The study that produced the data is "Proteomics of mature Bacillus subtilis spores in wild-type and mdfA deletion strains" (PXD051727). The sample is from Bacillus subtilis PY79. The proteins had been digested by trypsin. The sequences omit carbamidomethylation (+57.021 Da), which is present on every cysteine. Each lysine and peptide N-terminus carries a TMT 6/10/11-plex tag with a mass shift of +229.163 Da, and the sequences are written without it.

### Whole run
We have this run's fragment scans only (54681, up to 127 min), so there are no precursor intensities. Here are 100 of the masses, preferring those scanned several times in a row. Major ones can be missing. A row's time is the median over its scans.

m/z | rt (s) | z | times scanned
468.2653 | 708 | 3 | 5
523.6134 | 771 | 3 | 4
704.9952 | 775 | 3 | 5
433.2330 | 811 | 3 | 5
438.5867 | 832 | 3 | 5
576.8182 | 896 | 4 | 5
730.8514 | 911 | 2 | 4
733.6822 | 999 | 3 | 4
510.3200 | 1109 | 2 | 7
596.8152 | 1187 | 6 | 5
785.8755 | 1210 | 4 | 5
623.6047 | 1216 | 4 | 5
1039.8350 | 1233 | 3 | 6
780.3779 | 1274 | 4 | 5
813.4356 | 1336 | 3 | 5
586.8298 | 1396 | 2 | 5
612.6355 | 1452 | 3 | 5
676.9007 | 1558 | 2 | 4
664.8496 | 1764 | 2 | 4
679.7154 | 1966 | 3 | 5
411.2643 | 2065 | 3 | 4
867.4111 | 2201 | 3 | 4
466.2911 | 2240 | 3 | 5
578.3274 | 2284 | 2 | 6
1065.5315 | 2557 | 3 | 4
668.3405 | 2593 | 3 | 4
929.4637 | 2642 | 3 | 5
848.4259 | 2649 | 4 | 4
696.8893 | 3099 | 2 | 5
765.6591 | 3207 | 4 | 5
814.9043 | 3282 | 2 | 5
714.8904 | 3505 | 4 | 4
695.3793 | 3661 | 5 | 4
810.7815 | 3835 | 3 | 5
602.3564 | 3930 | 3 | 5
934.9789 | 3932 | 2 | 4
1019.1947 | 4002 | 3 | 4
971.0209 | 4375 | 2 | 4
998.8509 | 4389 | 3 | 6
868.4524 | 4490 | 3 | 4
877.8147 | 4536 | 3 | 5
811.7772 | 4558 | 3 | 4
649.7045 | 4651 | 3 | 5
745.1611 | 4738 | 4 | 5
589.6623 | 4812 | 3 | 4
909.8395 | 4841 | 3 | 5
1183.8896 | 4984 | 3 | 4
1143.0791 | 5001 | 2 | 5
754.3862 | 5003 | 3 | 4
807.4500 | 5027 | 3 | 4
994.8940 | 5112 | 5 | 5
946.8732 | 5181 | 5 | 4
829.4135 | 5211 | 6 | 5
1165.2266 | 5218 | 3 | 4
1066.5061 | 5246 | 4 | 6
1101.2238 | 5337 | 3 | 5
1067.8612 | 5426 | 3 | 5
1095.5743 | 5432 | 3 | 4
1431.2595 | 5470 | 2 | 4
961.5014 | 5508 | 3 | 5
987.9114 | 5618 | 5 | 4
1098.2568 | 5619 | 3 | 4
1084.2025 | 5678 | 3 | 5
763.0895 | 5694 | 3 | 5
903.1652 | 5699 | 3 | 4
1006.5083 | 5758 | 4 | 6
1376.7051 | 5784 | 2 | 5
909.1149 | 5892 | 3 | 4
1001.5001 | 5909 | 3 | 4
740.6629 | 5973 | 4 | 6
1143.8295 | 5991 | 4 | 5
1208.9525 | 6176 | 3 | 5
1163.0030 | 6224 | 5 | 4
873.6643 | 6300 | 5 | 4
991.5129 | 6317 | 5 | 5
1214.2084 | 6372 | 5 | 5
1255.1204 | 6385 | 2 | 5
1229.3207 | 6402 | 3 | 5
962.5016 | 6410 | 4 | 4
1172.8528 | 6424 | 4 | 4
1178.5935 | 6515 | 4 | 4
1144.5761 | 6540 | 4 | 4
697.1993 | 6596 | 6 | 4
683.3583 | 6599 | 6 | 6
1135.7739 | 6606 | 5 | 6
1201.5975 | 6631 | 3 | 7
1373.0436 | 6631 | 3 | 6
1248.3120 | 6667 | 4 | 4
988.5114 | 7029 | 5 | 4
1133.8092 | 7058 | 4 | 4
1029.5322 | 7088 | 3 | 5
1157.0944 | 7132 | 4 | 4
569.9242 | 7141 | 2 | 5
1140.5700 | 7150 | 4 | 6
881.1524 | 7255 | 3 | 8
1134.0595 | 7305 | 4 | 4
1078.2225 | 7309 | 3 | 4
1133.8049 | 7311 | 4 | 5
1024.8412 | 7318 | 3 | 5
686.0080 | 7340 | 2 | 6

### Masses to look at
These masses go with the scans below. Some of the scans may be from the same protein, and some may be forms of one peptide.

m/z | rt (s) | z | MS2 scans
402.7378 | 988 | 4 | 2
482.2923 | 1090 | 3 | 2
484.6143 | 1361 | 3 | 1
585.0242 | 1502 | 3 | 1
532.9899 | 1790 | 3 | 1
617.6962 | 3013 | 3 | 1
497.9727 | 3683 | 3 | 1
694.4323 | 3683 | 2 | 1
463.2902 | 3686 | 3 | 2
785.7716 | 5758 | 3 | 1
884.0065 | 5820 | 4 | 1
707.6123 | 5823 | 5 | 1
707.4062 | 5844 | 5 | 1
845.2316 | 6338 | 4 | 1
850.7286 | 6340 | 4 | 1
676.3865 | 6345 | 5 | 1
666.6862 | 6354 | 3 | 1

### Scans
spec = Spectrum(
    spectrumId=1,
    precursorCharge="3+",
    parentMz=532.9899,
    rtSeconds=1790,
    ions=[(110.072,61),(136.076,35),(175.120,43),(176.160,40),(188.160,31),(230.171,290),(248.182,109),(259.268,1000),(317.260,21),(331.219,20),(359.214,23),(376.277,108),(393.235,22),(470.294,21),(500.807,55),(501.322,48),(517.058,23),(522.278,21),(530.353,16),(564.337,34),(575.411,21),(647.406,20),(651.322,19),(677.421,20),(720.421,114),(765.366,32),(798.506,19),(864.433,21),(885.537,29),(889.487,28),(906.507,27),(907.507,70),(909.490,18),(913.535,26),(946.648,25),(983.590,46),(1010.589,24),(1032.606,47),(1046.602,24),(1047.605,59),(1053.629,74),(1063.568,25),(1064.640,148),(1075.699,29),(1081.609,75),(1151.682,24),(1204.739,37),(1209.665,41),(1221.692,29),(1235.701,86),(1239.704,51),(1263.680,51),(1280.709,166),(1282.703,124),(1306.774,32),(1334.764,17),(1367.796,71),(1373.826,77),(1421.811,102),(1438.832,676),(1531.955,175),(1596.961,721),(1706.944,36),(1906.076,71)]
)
Top hit: YEENVKK
Confidence in the match: 0.90
Runners-up: none close
Source protein: Cytidylate kinase (cmk, P38493)
Ion assignments: [(136.076, "imm Y"), (230.171, "tag ion"), (376.277, "y(1)+"), (393.235, "b(1)+"), (522.278, "b(2)+"), (651.322, "b(3)+"), (765.366, "b(4)+"), (864.433, "b(5)+"), (946.648, "y(4)+"), (1075.699, "y(5)+"), (1204.739, "y(6)+"), (1221.692, "b(6)+"), (1596.961, "prec+")]

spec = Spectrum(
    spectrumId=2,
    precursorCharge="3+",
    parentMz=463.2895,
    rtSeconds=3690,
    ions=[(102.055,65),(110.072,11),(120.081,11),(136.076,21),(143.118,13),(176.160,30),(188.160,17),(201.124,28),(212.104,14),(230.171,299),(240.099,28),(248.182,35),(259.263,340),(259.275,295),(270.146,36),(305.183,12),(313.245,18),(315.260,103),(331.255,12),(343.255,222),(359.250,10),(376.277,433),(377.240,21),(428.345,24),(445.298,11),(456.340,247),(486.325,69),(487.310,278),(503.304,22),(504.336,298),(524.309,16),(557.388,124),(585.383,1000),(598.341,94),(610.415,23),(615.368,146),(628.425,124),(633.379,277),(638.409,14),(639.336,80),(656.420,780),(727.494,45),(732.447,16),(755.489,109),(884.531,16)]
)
Top hit: ILEAVEQK
Confidence in the match: 0.99
Runners-up: none close
Source protein: Cytidylate kinase (cmk, P38493)
Ion assignments: [(102.055, "imm E"), (230.171, "tag ion"), (315.260, "a(1)+"), (343.255, "b(1)+"), (359.250, "y(1)-NH3+"), (376.277, "y(1)+"), (428.345, "a(2)+"), (456.340, "b(2)+"), (486.325, "y(2)-H2O+"), (487.310, "y(2)-NH3+"), (504.336, "y(2)+"), (557.388, "a(3)+"), (585.383, "b(3)+"), (615.368, "y(3)-H2O+"), (628.425, "a(4)+"), (633.379, "y(3)+"), (638.409, "b(4)-H2O+"), (656.420, "b(4)+"), (727.494, "a(5)+"), (732.447, "y(4)+"), (755.489, "b(5)+"), (884.531, "b(6)+")]

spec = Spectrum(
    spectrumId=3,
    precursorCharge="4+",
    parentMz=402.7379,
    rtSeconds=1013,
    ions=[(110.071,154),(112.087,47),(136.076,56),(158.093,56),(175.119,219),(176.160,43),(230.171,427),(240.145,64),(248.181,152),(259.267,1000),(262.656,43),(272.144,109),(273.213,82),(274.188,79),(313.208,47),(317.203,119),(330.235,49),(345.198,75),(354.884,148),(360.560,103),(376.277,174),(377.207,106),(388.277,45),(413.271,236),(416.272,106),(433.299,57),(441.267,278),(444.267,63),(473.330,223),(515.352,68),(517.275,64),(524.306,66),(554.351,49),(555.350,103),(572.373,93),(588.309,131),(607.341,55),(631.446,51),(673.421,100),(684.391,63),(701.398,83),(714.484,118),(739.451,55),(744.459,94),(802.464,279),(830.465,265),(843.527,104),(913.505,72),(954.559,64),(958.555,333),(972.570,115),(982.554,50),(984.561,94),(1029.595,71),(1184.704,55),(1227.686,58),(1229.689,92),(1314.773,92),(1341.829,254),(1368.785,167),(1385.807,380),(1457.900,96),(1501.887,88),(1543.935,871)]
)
Top hit: SVREEM[Oxidation]VKR
Confidence in the match: 0.90
Runners-up: none close
Source protein: Cytidylate kinase (cmk, P38493)
Ion assignments: [(112.087, "imm R-NH3"), (158.093, "y(1)-NH3+"), (175.119, "y(1)+"), (230.171, "tag ion"), (317.203, "b(1)+"), (388.277, "a(2)+"), (416.272, "b(2)+"), (515.352, "y(2)-NH3+"), (555.350, "b(3)-NH3+"), (572.373, "b(3)+"), (631.446, "y(3)+"), (684.391, "b(4)-NH3+"), (714.484, "y(4)-CH4SO+"), (802.464, "a(5)+"), (830.465, "b(5)+"), (843.527, "y(5)-CH4SO+"), (972.570, "y(6)-CH4SO+")]

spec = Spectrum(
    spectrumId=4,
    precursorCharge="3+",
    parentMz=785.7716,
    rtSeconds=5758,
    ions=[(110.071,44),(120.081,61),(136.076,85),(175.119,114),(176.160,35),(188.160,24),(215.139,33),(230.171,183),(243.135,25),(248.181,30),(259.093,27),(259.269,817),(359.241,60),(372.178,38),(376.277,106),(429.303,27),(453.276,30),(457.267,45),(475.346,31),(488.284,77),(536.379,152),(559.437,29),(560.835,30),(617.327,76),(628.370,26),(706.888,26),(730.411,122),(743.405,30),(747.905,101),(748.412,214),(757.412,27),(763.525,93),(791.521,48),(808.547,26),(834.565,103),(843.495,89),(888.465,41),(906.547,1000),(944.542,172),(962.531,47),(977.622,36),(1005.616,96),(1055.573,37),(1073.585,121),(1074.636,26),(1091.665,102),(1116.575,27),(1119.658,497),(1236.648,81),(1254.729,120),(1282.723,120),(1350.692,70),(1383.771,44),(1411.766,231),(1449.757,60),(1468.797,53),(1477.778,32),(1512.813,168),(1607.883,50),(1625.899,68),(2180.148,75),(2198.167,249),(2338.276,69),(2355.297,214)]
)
Top hit: KGFDVNYETLIEEIAR
Confidence in the match: 0.99
Runners-up: none close
Source protein: Cytidylate kinase (cmk, P38493)
Ion assignments: [(120.081, "imm F"), (136.076, "imm Y"), (175.119, "y(1)+"), (215.139, "internal TL"), (230.171, "tag ion"), (243.135, "internal IE"), (259.093, "internal EE"), (359.241, "y(3)+"), (372.178, "internal IEE"), (457.267, "internal ETLI"), (488.284, "y(4)+"), (559.437, "a(1)+"), (617.327, "y(5)+"), (730.411, "y(6)+"), (747.905, "b(9)-H2O++"), (763.525, "a(3)+"), (791.521, "b(3)+"), (843.495, "y(7)+"), (906.547, "b(4)+"), (944.542, "y(8)+"), (977.622, "a(5)+"), (1005.616, "b(5)+"), (1055.573, "b(14)++"), (1073.585, "y(9)+"), (1091.665, "a(6)+"), (1119.658, "b(6)+"), (1236.648, "y(10)+"), (1254.729, "a(7)+"), (1282.723, "b(7)+"), (1350.692, "y(11)+"), (1383.771, "a(8)+"), (1411.766, "b(8)+"), (1449.757, "y(12)+"), (1512.813, "b(9)+"), (1607.883, "b(10)-H2O+"), (1625.899, "b(10)+"), (2355.297, "prec+")]

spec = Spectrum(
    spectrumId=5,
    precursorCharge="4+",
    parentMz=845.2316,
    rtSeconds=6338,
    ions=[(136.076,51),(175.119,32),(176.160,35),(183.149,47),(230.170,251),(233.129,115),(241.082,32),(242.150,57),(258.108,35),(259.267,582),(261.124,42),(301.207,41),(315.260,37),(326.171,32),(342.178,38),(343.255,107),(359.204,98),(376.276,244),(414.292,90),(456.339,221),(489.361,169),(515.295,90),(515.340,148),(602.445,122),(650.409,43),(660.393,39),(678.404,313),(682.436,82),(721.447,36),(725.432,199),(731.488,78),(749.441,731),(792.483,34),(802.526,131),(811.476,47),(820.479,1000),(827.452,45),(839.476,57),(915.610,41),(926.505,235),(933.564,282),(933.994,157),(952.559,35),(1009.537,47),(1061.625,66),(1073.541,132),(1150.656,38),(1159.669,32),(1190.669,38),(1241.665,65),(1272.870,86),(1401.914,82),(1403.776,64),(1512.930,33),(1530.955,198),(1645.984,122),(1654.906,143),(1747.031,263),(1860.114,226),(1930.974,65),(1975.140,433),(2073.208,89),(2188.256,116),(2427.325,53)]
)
Top hit: AITYAALQENVDLTDEEKLAELLK
Confidence in the match: 0.99
Runners-up: none close
Source protein: Cytidylate kinase (cmk, P38493)
Ion assignments: [(136.076, "imm Y"), (230.170, "tag ion"), (242.150, "internal LQ"), (258.108, "internal QE"), (301.207, "b(1)+"), (376.276, "y(1)+"), (414.292, "b(2)+"), (489.361, "y(2)+"), (515.340, "b(3)+"), (602.445, "y(3)+"), (650.409, "a(4)+"), (660.393, "b(4)-H2O+"), (678.404, "b(4)+"), (721.447, "a(5)+"), (731.488, "y(4)+"), (749.441, "b(5)+"), (792.483, "a(6)+"), (802.526, "y(5)+"), (820.479, "b(6)+"), (915.610, "y(6)+"), (933.564, "b(7)+"), (1061.625, "b(8)+"), (1190.669, "b(9)+"), (1272.870, "y(7)+"), (1401.914, "y(8)+"), (1403.776, "b(11)+"), (1530.955, "y(9)+"), (1645.984, "y(10)+"), (1747.031, "y(11)+"), (1860.114, "y(12)+"), (1975.140, "y(13)+"), (2188.256, "y(15)+"), (2427.325, "y(17)-H2O+")]

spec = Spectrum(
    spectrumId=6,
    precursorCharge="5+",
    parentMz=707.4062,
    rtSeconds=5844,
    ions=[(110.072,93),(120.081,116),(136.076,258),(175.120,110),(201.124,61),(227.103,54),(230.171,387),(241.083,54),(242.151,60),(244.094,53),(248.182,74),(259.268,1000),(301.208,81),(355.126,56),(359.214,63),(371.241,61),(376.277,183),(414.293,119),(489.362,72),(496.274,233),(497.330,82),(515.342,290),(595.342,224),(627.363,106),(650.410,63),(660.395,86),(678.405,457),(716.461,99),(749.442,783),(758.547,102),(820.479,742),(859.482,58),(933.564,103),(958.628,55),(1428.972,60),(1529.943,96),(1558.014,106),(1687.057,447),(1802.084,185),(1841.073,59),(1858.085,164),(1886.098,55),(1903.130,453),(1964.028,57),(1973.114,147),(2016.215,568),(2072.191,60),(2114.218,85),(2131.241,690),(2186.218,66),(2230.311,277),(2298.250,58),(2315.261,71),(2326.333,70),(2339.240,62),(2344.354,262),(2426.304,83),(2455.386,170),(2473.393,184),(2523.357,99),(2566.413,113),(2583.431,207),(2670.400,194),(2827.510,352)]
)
Top hit: AITYAALQENVDLTNEEKLAELLKR
Confidence in the match: 0.90
Runners-up: none close
Source protein: a variant or close relative of Cytidylate kinase (cmk, P38493)
Ion assignments: [(136.076, "imm Y"), (175.120, "y(1)+"), (230.171, "tag ion"), (301.208, "b(1)+"), (414.293, "b(2)+"), (497.330, "b(3)-H2O+"), (515.342, "b(3)+"), (650.410, "a(4)+"), (660.395, "b(4)-H2O+"), (678.405, "b(4)+"), (749.442, "b(5)+"), (758.547, "y(4)+"), (820.479, "b(6)+"), (933.564, "b(7)+"), (958.628, "y(6)+"), (1428.972, "y(8)+"), (1558.014, "y(9)+"), (1687.057, "y(10)+"), (2326.333, "y(16)-NH3+"), (2455.386, "y(17)-NH3+"), (2583.431, "y(18)-NH3+")]

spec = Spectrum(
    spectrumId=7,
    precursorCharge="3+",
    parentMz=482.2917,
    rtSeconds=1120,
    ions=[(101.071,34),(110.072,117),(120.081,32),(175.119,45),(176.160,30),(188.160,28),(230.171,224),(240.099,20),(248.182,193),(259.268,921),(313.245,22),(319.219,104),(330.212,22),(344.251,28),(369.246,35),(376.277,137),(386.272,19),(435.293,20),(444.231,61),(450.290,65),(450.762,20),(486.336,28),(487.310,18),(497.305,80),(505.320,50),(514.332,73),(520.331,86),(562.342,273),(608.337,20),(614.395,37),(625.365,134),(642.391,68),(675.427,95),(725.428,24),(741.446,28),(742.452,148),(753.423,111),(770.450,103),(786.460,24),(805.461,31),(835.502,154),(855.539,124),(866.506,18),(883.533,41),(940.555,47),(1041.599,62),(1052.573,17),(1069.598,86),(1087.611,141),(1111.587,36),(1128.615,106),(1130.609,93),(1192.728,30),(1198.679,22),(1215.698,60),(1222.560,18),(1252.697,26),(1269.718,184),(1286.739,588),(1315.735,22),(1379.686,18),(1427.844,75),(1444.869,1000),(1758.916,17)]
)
Top hit: RQQQLGEK
Confidence in the match: 0.99
Runners-up: none close
Source protein: Cytidylate kinase (cmk, P38493)
Ion assignments: [(101.071, "imm Q"), (230.171, "tag ion"), (376.277, "y(1)+"), (386.272, "b(1)+"), (486.336, "a(2)+"), (487.310, "y(2)-H2O+"), (497.305, "b(2)-NH3+"), (505.320, "y(2)+"), (514.332, "b(2)+"), (562.342, "y(3)+"), (614.395, "a(3)+"), (625.365, "b(3)-NH3+"), (642.391, "b(3)+"), (675.427, "y(4)+"), (742.452, "a(4)+"), (753.423, "b(4)-NH3+"), (770.450, "b(4)+"), (786.460, "y(5)-NH3+"), (855.539, "a(5)+"), (866.506, "b(5)-NH3+"), (883.533, "b(5)+"), (940.555, "b(6)+"), (1041.599, "y(7)-H2O+"), (1052.573, "b(7)-NH3+"), (1069.598, "b(7)+"), (1444.869, "prec+")]

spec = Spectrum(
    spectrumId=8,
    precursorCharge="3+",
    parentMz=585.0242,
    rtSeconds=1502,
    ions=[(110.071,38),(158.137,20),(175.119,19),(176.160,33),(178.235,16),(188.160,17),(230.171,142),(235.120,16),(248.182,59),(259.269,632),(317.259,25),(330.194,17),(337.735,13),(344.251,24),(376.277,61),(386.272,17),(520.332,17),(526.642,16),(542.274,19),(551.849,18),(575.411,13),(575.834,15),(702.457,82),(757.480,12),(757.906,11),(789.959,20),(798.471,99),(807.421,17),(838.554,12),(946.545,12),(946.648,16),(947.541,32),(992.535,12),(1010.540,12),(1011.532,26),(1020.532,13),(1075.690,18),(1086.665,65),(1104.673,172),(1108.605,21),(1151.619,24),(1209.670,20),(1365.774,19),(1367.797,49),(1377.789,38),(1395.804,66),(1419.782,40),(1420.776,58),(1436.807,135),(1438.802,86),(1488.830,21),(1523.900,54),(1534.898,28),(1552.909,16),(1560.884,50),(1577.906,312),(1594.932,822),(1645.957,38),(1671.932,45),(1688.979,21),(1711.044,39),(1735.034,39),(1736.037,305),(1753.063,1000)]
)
Compared with scan 1, this peptide measures about 156.10 Da heavier. The peaks in common include that scan's y(1)+, y(4)+ and y(5)+. Shifted by that mass: scan 1's b(3)+ to 807.421 (b(4)+ here), b(5)+ to 1020.532 (b(6)+ here), b(6)+ to 1377.789 (b(7)+ here).
Top hit: RYEENVKK
Confidence in the match: 0.90
Runners-up: none close
Source protein: Cytidylate kinase (cmk, P38493)
Ion assignments: [(230.171, "tag ion"), (376.277, "y(1)+"), (386.272, "b(1)+"), (807.421, "b(4)+"), (946.648, "y(4)+"), (992.535, "a(6)+"), (1020.532, "b(6)+"), (1075.690, "y(5)+"), (1367.797, "y(7)+"), (1377.789, "b(7)+"), (1753.063, "prec+")]

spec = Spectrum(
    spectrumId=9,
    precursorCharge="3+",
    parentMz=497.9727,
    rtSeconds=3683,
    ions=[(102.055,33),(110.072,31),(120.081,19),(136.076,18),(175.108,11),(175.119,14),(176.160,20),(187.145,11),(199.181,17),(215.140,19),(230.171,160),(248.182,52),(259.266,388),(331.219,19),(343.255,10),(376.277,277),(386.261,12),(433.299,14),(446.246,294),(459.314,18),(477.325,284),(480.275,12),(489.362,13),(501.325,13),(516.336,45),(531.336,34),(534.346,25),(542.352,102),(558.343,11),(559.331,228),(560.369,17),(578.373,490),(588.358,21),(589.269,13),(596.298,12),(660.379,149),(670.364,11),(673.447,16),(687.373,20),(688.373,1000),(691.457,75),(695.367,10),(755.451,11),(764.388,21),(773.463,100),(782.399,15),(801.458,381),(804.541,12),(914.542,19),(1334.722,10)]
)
Top hit: TDIELITTK
Confidence in the match: 0.99
Runners-up: none close
Source protein: Cytidylate kinase (cmk, P38493)
Ion assignments: [(102.055, "imm E"), (187.145, "internal IT-CO"), (215.140, "internal IT"), (230.171, "tag ion"), (331.219, "b(1)+"), (376.277, "y(1)+"), (446.246, "b(2)+"), (459.314, "y(2)-H2O+"), (477.325, "y(2)+"), (531.336, "a(3)+"), (559.331, "b(3)+"), (578.373, "y(3)+"), (660.379, "a(4)+"), (670.364, "b(4)-H2O+"), (673.447, "y(4)-H2O+"), (688.373, "b(4)+"), (691.457, "y(4)+"), (773.463, "a(5)+"), (801.458, "b(5)+"), (804.541, "y(5)+"), (914.542, "b(6)+")]

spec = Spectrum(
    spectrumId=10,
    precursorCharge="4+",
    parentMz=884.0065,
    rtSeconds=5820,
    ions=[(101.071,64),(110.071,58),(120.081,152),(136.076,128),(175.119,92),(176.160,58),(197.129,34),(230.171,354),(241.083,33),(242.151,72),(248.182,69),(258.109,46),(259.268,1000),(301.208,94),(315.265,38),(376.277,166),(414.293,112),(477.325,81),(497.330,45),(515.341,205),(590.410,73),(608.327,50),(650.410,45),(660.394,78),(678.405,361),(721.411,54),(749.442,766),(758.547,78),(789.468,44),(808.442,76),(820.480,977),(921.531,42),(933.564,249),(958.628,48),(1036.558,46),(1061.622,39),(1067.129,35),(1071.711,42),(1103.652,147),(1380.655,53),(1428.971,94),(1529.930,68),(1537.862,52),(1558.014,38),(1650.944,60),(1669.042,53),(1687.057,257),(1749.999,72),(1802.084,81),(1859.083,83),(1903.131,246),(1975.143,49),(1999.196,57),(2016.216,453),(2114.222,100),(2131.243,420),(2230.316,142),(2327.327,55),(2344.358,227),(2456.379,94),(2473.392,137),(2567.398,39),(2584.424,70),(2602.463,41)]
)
The same neutral mass as scan 6, at another charge and at about the same time. Recurring here: scan 6's b(6)+, b(7)+, y(1)+, y(4)+, y(6)+, y(8)+, y(9)+ and y(10)+.
Top hit: AITYAALQENVDLTNEEKLAELLKR
Confidence in the match: 0.99
Runners-up: none close
Source protein: a variant or close relative of Cytidylate kinase (cmk, P38493)
Ion assignments: [(101.071, "imm Q"), (136.076, "imm Y"), (175.119, "y(1)+"), (230.171, "tag ion"), (242.151, "internal LQ"), (258.109, "internal QE"), (301.208, "b(1)+"), (414.293, "b(2)+"), (497.330, "b(3)-H2O+"), (515.341, "b(3)+"), (650.410, "a(4)+"), (660.394, "b(4)-H2O+"), (678.405, "b(4)+"), (749.442, "b(5)+"), (758.547, "y(4)+"), (820.480, "b(6)+"), (933.564, "b(7)+"), (958.628, "y(6)+"), (1061.622, "b(8)+"), (1071.711, "y(7)+"), (1428.971, "y(8)+"), (1558.014, "y(9)+"), (1669.042, "y(10)-H2O+"), (1687.057, "y(10)+")]

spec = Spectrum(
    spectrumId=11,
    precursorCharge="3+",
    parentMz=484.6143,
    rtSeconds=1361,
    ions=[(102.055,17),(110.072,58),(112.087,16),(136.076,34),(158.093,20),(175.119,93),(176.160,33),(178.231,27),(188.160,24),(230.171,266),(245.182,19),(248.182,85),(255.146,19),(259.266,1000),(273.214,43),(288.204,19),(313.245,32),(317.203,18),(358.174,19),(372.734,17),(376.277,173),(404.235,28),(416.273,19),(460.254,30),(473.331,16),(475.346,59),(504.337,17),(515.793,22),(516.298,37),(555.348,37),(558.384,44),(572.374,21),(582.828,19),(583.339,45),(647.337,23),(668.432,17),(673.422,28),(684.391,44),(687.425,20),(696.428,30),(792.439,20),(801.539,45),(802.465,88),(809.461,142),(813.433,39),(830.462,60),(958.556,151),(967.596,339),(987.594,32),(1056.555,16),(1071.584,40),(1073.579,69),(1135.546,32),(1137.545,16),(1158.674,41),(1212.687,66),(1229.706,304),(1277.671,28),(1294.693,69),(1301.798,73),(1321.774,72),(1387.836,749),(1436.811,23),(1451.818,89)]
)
Relative to scan 3, this peptide measures about 156.10 Da lighter. Shared peaks include that scan's b(1)+, b(2)+, b(3)+ and b(5)+. Moved by the same mass: scan 3's y(3)+ to 475.346 (y(2)+ here).
Top hit: SVREEM[Oxidation]VK
Confidence in the match: 0.90
Runners-up: none close
Source protein: Cytidylate kinase (cmk, P38493)
Ion assignments: [(102.055, "imm E"), (112.087, "imm R-NH3"), (230.171, "tag ion"), (317.203, "b(1)+"), (376.277, "y(1)+"), (416.273, "b(2)+"), (475.346, "y(2)+"), (555.348, "b(3)-NH3+"), (558.384, "y(3)-CH4SO+"), (572.374, "b(3)+"), (684.391, "b(4)-NH3+"), (687.425, "y(4)-CH4SO+"), (802.465, "a(5)+"), (813.433, "b(5)-NH3+"), (830.462, "b(5)+")]

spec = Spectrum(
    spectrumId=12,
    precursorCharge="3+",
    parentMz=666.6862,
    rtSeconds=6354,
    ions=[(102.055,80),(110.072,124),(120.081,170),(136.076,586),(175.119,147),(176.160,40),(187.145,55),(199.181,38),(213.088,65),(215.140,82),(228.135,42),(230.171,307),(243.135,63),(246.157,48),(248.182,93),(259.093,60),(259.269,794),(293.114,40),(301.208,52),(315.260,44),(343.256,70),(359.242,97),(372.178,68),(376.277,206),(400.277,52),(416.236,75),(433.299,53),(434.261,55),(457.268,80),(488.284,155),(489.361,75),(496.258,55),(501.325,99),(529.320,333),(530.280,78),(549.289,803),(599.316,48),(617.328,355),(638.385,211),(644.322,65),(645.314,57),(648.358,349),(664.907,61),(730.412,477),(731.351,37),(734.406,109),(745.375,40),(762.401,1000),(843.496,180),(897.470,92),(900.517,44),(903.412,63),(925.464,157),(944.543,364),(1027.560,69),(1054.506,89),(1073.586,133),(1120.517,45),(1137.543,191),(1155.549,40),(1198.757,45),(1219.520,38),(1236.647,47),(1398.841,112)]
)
Against scan 4, the neutral mass is about 357.26 Da lighter. The peaks in common include that scan's y(3)+, y(4)+, y(5)+, y(6)+, y(7)+, y(8)+, y(9)+ and y(10)+. Shifted by that mass: that scan's b(3)+ to 434.261 (b(2)+ here), b(4)+ to 549.289 (b(3)+ here), b(5)+ to 648.358 (b(4)+ here), b(6)+ to 762.401 (b(5)+ here), b(7)+ to 925.464 (b(6)+ here).
Top hit: GFDVNYETLIEEIAR
Confidence in the match: 0.99
Runners-up: none close
Source protein: Cytidylate kinase (cmk, P38493)
Ion assignments: [(102.055, "imm E"), (120.081, "imm F"), (136.076, "imm Y"), (175.119, "y(1)+"), (187.145, "internal TL-CO"), (215.140, "internal TL"), (230.171, "tag ion"), (243.135, "internal IE"), (246.157, "y(2)+"), (259.093, "internal EE"), (293.114, "internal YE"), (359.242, "y(3)+"), (372.178, "internal IEE"), (434.261, "b(2)+"), (457.268, "internal ETLI"), (488.284, "y(4)+"), (549.289, "b(3)+"), (599.316, "y(5)-H2O+"), (617.328, "y(5)+"), (648.358, "b(4)+"), (730.412, "y(6)+"), (734.406, "a(5)+"), (745.375, "b(5)-NH3+"), (762.401, "b(5)+"), (843.496, "y(7)+"), (897.470, "a(6)+"), (925.464, "b(6)+"), (944.543, "y(8)+"), (1054.506, "b(7)+"), (1073.586, "y(9)+"), (1137.543, "b(8)-H2O+"), (1155.549, "b(8)+"), (1236.647, "y(10)+")]

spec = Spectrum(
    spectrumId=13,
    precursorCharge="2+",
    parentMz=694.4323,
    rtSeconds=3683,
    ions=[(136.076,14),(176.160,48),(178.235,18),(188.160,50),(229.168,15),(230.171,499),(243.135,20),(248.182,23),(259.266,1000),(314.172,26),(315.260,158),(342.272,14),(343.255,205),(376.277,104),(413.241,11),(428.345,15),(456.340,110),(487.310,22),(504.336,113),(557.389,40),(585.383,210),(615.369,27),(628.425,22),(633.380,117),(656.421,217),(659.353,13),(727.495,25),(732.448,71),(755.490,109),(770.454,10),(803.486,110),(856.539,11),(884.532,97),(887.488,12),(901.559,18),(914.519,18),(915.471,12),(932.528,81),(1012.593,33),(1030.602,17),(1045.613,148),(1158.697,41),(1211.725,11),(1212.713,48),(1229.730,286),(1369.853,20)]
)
Same neutral mass as scan 2, at another charge and at about the same time. Shared peaks include scan 2's b(3)+, b(4)+, b(5)+, b(6)+, y(1)+, y(2)+, y(3)+ and y(4)+.
Top hit: ILEAVEQK
Confidence in the match: 0.99
Runners-up: none close
Source protein: Cytidylate kinase (cmk, P38493)
Ion assignments: [(230.171, "tag ion"), (243.135, "internal LE"), (314.172, "internal LEA"), (315.260, "a(1)+"), (343.255, "b(1)+"), (376.277, "y(1)+"), (413.241, "internal LEAV"), (428.345, "a(2)+"), (456.340, "b(2)+"), (487.310, "y(2)-NH3+"), (504.336, "y(2)+"), (557.389, "a(3)+"), (585.383, "b(3)+"), (615.369, "y(3)-H2O+"), (628.425, "a(4)+"), (633.380, "y(3)+"), (656.421, "b(4)+"), (727.495, "a(5)+"), (732.448, "y(4)+"), (755.490, "b(5)+"), (803.486, "y(5)+"), (856.539, "a(6)+"), (884.532, "b(6)+"), (914.519, "y(6)-H2O+"), (932.528, "y(6)+"), (1012.593, "b(7)+"), (1045.613, "y(7)+")]

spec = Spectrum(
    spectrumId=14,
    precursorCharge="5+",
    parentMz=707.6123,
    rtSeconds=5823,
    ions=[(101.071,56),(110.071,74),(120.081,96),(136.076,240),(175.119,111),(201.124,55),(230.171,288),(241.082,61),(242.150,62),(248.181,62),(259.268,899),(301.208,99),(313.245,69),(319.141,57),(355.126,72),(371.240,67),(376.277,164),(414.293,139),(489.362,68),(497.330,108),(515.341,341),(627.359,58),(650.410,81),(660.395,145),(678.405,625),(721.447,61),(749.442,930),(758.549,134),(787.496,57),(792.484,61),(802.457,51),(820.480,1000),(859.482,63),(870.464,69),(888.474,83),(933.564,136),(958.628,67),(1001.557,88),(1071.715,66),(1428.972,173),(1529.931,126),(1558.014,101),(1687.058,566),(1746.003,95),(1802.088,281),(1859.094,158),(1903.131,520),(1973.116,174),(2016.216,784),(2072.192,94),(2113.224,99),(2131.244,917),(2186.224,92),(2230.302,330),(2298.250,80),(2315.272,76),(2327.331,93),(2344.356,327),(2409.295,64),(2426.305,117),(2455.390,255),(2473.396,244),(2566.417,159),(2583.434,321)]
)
Compared with scan 5, the neutral mass is about 156.13 Da heavier. The peaks in common include scan 5's b(1)+, b(2)+, b(3)+, b(4)+, b(5)+, b(6)+ and b(7)+. Moved by the same mass: scan 5's y(6)+ to 1071.715 (y(7)+ here), y(7)+ to 1428.972 (y(8)+ here), y(8)+ to 1558.014 (y(9)+ here), y(9)+ to 1687.058 (y(10)+ here), y(10)+ to 1802.088 (y(11)+ here).
Top hit: AITYAALQENVDLTDEEKLAELLKR
Confidence in the match: 0.90
Runners-up: none close
Source protein: Cytidylate kinase (cmk, P38493)
Ion assignments: [(101.071, "imm Q"), (136.076, "imm Y"), (175.119, "y(1)+"), (230.171, "tag ion"), (242.150, "internal LQ"), (301.208, "b(1)+"), (414.293, "b(2)+"), (497.330, "b(3)-H2O+"), (515.341, "b(3)+"), (650.410, "a(4)+"), (660.395, "b(4)-H2O+"), (678.405, "b(4)+"), (721.447, "a(5)+"), (749.442, "b(5)+"), (758.549, "y(4)+"), (792.484, "a(6)+"), (820.480, "b(6)+"), (933.564, "b(7)+"), (958.628, "y(6)+"), (1071.715, "y(7)+"), (1428.972, "y(8)+"), (1558.014, "y(9)+"), (1687.058, "y(10)+"), (1802.088, "y(11)+"), (1903.131, "y(12)+"), (2016.216, "y(13)+"), (2113.224, "y(14)-H2O+"), (2131.244, "y(14)+"), (2230.302, "y(15)+"), (2327.331, "y(16)-NH3+"), (2344.356, "y(16)+"), (2455.390, "y(17)-H2O+"), (2473.396, "y(17)+"), (2583.434, "y(18)-H2O+")]

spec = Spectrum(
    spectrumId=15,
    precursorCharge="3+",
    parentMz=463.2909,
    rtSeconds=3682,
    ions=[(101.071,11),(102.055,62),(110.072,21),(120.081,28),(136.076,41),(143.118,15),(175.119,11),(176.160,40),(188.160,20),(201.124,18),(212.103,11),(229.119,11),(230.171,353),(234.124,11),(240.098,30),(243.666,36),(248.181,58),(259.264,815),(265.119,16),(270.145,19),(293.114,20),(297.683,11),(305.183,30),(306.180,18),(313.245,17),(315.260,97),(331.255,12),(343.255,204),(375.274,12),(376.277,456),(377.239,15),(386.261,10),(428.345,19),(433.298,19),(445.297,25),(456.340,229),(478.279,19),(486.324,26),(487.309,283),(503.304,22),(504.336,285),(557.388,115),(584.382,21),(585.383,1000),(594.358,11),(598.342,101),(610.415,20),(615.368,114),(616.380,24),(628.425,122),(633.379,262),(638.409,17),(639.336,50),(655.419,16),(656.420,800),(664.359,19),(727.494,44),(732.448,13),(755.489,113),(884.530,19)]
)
The same neutral mass as scan 13, at another charge and at about the same time. The peaks in common include that scan's b(3)+, b(4)+, b(5)+, b(6)+, y(1)+, y(2)+, y(3)+ and y(4)+.
Top hit: ILEAVEQK
Confidence in the match: 0.99
Runners-up: none close
Source protein: Cytidylate kinase (cmk, P38493)
Ion assignments: [(101.071, "imm Q"), (102.055, "imm E"), (201.124, "internal VE-CO"), (229.119, "internal VE"), (230.171, "tag ion"), (315.260, "a(1)+"), (343.255, "b(1)+"), (376.277, "y(1)+"), (428.345, "a(2)+"), (456.340, "b(2)+"), (486.324, "y(2)-H2O+"), (487.309, "y(2)-NH3+"), (504.336, "y(2)+"), (557.388, "a(3)+"), (585.383, "b(3)+"), (615.368, "y(3)-H2O+"), (628.425, "a(4)+"), (633.379, "y(3)+"), (638.409, "b(4)-H2O+"), (656.420, "b(4)+"), (727.494, "a(5)+"), (732.448, "y(4)+"), (755.489, "b(5)+"), (884.530, "b(6)+")]

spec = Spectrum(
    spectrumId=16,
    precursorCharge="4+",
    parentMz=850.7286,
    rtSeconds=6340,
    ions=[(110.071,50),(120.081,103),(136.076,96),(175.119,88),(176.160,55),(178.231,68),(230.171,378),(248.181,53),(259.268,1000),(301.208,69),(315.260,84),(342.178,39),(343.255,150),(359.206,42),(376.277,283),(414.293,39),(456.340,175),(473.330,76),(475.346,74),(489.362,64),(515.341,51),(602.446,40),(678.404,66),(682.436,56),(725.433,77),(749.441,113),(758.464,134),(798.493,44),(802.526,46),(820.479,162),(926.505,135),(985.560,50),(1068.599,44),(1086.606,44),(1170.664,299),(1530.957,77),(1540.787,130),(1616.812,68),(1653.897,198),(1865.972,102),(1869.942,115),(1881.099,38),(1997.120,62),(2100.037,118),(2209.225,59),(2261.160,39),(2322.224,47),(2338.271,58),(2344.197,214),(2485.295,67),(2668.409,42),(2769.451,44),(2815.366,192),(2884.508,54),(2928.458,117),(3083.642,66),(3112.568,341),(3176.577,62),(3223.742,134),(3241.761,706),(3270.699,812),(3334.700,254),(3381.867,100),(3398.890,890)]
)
Compared with scan 5, the neutral mass is about 21.99 Da heavier. The peaks in common include that scan's b(4)+, b(5)+, b(6)+, y(1)+, y(2)+, y(3)+, y(5)+ and y(9)+. Shifted by that mass: that scan's y(13)+ to 1997.120.
Top hit: AITYAALQENVDLTDEEKLAELLK + a sodium ion in place of a proton (+21.982 Da) (site open)
Confidence in the match: 0.90
Runners-up: none close
Source protein: Cytidylate kinase (cmk, P38493)
Ion assignments: [(136.076, "imm Y"), (230.171, "tag ion"), (301.208, "b(1)+"), (376.277, "y(1)+"), (414.293, "b(2)+"), (489.362, "y(2)+"), (515.341, "b(3)+"), (602.446, "y(3)+"), (678.404, "b(4)+"), (749.441, "b(5)+"), (802.526, "y(5)+"), (820.479, "b(6)+"), (1530.957, "y(9)+"), (1540.787, "b(12)+"), (1869.942, "b(15)+"), (1997.120, "y(13)+"), (2485.295, "b(18)+")]

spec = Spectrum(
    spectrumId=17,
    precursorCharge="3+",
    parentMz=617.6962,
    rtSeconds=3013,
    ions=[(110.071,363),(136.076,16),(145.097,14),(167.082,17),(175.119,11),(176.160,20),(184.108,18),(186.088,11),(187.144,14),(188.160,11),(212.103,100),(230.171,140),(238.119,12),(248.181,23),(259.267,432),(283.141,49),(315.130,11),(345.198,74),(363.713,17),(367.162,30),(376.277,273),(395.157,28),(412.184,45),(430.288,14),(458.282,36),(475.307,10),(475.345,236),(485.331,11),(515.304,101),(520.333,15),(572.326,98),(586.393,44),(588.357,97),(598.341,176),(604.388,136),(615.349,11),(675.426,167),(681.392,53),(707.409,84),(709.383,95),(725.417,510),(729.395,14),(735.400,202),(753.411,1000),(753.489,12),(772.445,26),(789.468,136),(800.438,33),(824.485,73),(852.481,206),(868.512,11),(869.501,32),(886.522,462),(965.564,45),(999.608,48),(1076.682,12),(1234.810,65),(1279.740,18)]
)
Top hit: DIGTHVLPNAEVK
Confidence in the match: 0.99
Runners-up: none close
Source protein: Cytidylate kinase (cmk, P38493)
Ion assignments: [(110.071, "imm H"), (184.108, "internal PN-CO"), (186.088, "internal NA"), (212.103, "internal PN"), (230.171, "tag ion"), (283.141, "internal PNA"), (315.130, "internal NAE"), (345.198, "b(1)+"), (376.277, "y(1)+"), (412.184, "internal PNAE"), (430.288, "a(2)+"), (458.282, "b(2)+"), (475.345, "y(2)+"), (515.304, "b(3)+"), (598.341, "b(4)-H2O+"), (604.388, "y(3)+"), (615.349, "b(10)-H2O++"), (675.426, "y(4)+"), (725.417, "a(5)+"), (735.400, "b(5)-H2O+"), (753.411, "b(5)+"), (772.445, "y(5)-NH3+"), (789.468, "y(5)+"), (824.485, "a(6)+"), (852.481, "b(6)+"), (868.512, "y(6)-H2O+"), (869.501, "y(6)-NH3+"), (886.522, "y(6)+"), (965.564, "b(7)+"), (999.608, "y(7)+")]

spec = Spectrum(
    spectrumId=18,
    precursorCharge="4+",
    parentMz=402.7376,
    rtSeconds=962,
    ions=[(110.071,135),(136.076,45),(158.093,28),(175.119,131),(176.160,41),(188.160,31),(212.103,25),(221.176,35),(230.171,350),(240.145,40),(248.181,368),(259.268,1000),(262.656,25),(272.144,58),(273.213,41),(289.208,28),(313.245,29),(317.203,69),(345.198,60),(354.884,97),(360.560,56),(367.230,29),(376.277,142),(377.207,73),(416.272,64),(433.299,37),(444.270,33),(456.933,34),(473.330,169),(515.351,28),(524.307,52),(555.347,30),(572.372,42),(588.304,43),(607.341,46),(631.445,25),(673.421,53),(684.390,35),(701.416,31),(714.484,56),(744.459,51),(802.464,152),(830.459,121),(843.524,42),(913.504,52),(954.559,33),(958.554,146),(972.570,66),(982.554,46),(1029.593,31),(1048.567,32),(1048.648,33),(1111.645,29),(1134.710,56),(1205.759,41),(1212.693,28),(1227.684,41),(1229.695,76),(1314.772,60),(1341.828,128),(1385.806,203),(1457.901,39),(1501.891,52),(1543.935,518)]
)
The same precursor as scan 3. Recurring here: scan 3's b(1)+, b(2)+, b(3)+, b(5)+, y(1)+ and y(3)+.
Top hit: SVREEM[Oxidation]VKR
Confidence in the match: 0.90
Runners-up: none close
Source protein: Cytidylate kinase (cmk, P38493)
Ion assignments: [(158.093, "y(1)-NH3+"), (175.119, "y(1)+"), (230.171, "tag ion"), (289.208, "a(1)+"), (317.203, "b(1)+"), (416.272, "b(2)+"), (515.351, "y(2)-NH3+"), (555.347, "b(3)-NH3+"), (572.372, "b(3)+"), (631.445, "y(3)+"), (673.421, "a(4)+"), (684.390, "b(4)-NH3+"), (701.416, "b(4)+"), (714.484, "y(4)-CH4SO+"), (802.464, "a(5)+"), (830.459, "b(5)+"), (843.524, "y(5)-CH4SO+"), (972.570, "y(6)-CH4SO+")]

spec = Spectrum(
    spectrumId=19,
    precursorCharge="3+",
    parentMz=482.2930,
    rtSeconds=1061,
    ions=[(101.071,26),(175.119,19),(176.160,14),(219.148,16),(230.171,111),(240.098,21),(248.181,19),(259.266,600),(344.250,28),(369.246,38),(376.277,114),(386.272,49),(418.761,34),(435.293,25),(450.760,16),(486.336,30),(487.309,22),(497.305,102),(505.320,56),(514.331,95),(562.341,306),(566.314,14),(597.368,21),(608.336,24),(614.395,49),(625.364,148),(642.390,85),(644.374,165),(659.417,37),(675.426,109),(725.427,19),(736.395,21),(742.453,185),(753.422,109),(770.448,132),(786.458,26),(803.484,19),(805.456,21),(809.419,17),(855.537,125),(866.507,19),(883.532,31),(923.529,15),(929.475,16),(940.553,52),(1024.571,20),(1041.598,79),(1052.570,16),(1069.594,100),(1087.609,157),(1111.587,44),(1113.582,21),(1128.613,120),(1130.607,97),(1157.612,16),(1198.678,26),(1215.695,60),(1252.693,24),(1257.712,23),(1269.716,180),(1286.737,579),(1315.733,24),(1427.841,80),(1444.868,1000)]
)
The same precursor as scan 7. Recurring here: scan 7's b(4)+, b(5)+, b(6)+, b(7)+, y(1)+, y(2)+, y(3)+ and y(4)+.
Top hit: RQQQLGEK
Confidence in the match: 0.99
Runners-up: none close
Source protein: Cytidylate kinase (cmk, P38493)
Ion assignments: [(101.071, "imm Q"), (230.171, "tag ion"), (376.277, "y(1)+"), (386.272, "b(1)+"), (486.336, "a(2)+"), (487.309, "y(2)-H2O+"), (497.305, "b(2)-NH3+"), (505.320, "y(2)+"), (514.331, "b(2)+"), (562.341, "y(3)+"), (614.395, "a(3)+"), (625.364, "b(3)-NH3+"), (642.390, "b(3)+"), (675.426, "y(4)+"), (742.453, "a(4)+"), (753.422, "b(4)-NH3+"), (770.448, "b(4)+"), (786.458, "y(5)-NH3+"), (803.484, "y(5)+"), (855.537, "a(5)+"), (866.507, "b(5)-NH3+"), (883.532, "b(5)+"), (923.529, "b(6)-NH3+"), (940.553, "b(6)+"), (1041.598, "y(7)-H2O+"), (1052.570, "b(7)-NH3+"), (1069.594, "b(7)+"), (1444.868, "prec+")]

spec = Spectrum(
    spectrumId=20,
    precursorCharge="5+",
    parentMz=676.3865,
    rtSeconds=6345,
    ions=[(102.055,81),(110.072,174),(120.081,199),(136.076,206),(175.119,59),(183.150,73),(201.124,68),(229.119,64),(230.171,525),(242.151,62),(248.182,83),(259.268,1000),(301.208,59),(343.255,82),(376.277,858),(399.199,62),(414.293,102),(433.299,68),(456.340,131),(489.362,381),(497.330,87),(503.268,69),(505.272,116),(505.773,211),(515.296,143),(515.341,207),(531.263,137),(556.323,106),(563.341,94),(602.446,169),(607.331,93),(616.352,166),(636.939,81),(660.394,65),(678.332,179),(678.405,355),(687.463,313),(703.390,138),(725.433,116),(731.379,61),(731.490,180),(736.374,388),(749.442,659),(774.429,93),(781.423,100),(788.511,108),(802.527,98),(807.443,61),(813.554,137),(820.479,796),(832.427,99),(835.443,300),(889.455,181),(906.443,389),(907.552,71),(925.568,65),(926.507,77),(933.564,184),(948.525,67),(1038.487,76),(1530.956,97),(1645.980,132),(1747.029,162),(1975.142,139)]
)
Same neutral mass as scan 5, at another charge and at about the same time. The peaks in common include that scan's y(2)+, y(3)+, y(4)+, y(5)+, y(9)+, y(10)+, y(11)+ and y(13)+.
Top hit: AITYAALQENVDLTDEEKLAELLK
Confidence in the match: 0.99
Runners-up: none close
Source protein: Cytidylate kinase (cmk, P38493)
Ion assignments: [(102.055, "imm E"), (136.076, "imm Y"), (201.124, "internal DL-CO"), (229.119, "internal DL"), (230.171, "tag ion"), (242.151, "internal LQ"), (301.208, "b(1)+"), (376.277, "y(1)+"), (414.293, "b(2)+"), (489.362, "y(2)+"), (497.330, "b(3)-H2O+"), (515.341, "b(3)+"), (602.446, "y(3)+"), (616.352, "y(23)^5"), (636.939, "y(7)++"), (660.394, "b(4)-H2O+"), (678.405, "b(4)+"), (731.379, "internal DEEK"), (731.490, "y(4)+"), (749.442, "b(5)+"), (802.527, "y(5)+"), (820.479, "b(6)+"), (933.564, "b(7)+"), (1530.956, "y(9)+"), (1645.980, "y(10)+"), (1747.029, "y(11)+"), (1975.142, "y(13)+")]

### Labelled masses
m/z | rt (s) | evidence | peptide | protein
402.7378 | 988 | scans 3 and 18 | SVREEM[Oxidation]VKR | cmk
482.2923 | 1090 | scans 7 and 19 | RQQQLGEK | cmk
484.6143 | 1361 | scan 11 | SVREEM[Oxidation]VK | cmk
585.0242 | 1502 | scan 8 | RYEENVKK | cmk
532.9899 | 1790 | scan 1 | YEENVKK | cmk
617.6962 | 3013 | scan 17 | DIGTHVLPNAEVK | cmk
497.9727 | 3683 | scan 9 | TDIELITTK | cmk
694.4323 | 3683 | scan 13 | ILEAVEQK | cmk
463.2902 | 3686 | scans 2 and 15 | ILEAVEQK | cmk
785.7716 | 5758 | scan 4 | KGFDVNYETLIEEIAR | cmk
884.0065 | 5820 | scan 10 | AITYAALQENVDLTNEEKLAELLKR | a variant or close relative of cmk
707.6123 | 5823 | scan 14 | AITYAALQENVDLTDEEKLAELLKR | cmk
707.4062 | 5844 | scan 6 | AITYAALQENVDLTNEEKLAELLKR | a variant or close relative of cmk
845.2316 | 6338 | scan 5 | AITYAALQENVDLTDEEKLAELLK | cmk
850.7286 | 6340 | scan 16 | AITYAALQENVDLTDEEKLAELLK with a sodium ion in place of a proton (+21.982 Da) (unlocalised) | cmk
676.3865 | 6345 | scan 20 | AITYAALQENVDLTDEEKLAELLK | cmk
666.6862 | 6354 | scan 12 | GFDVNYETLIEEIAR | cmk

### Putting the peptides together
- Scans 1, 2, 3, 4, 5, 6, 7, 8, 9, 10, 11, 12, 13, 14, 15, 16, 17, 18, 19 and 20: 13 peptides of Cytidylate kinase (cmk, P38493) or of its close relatives.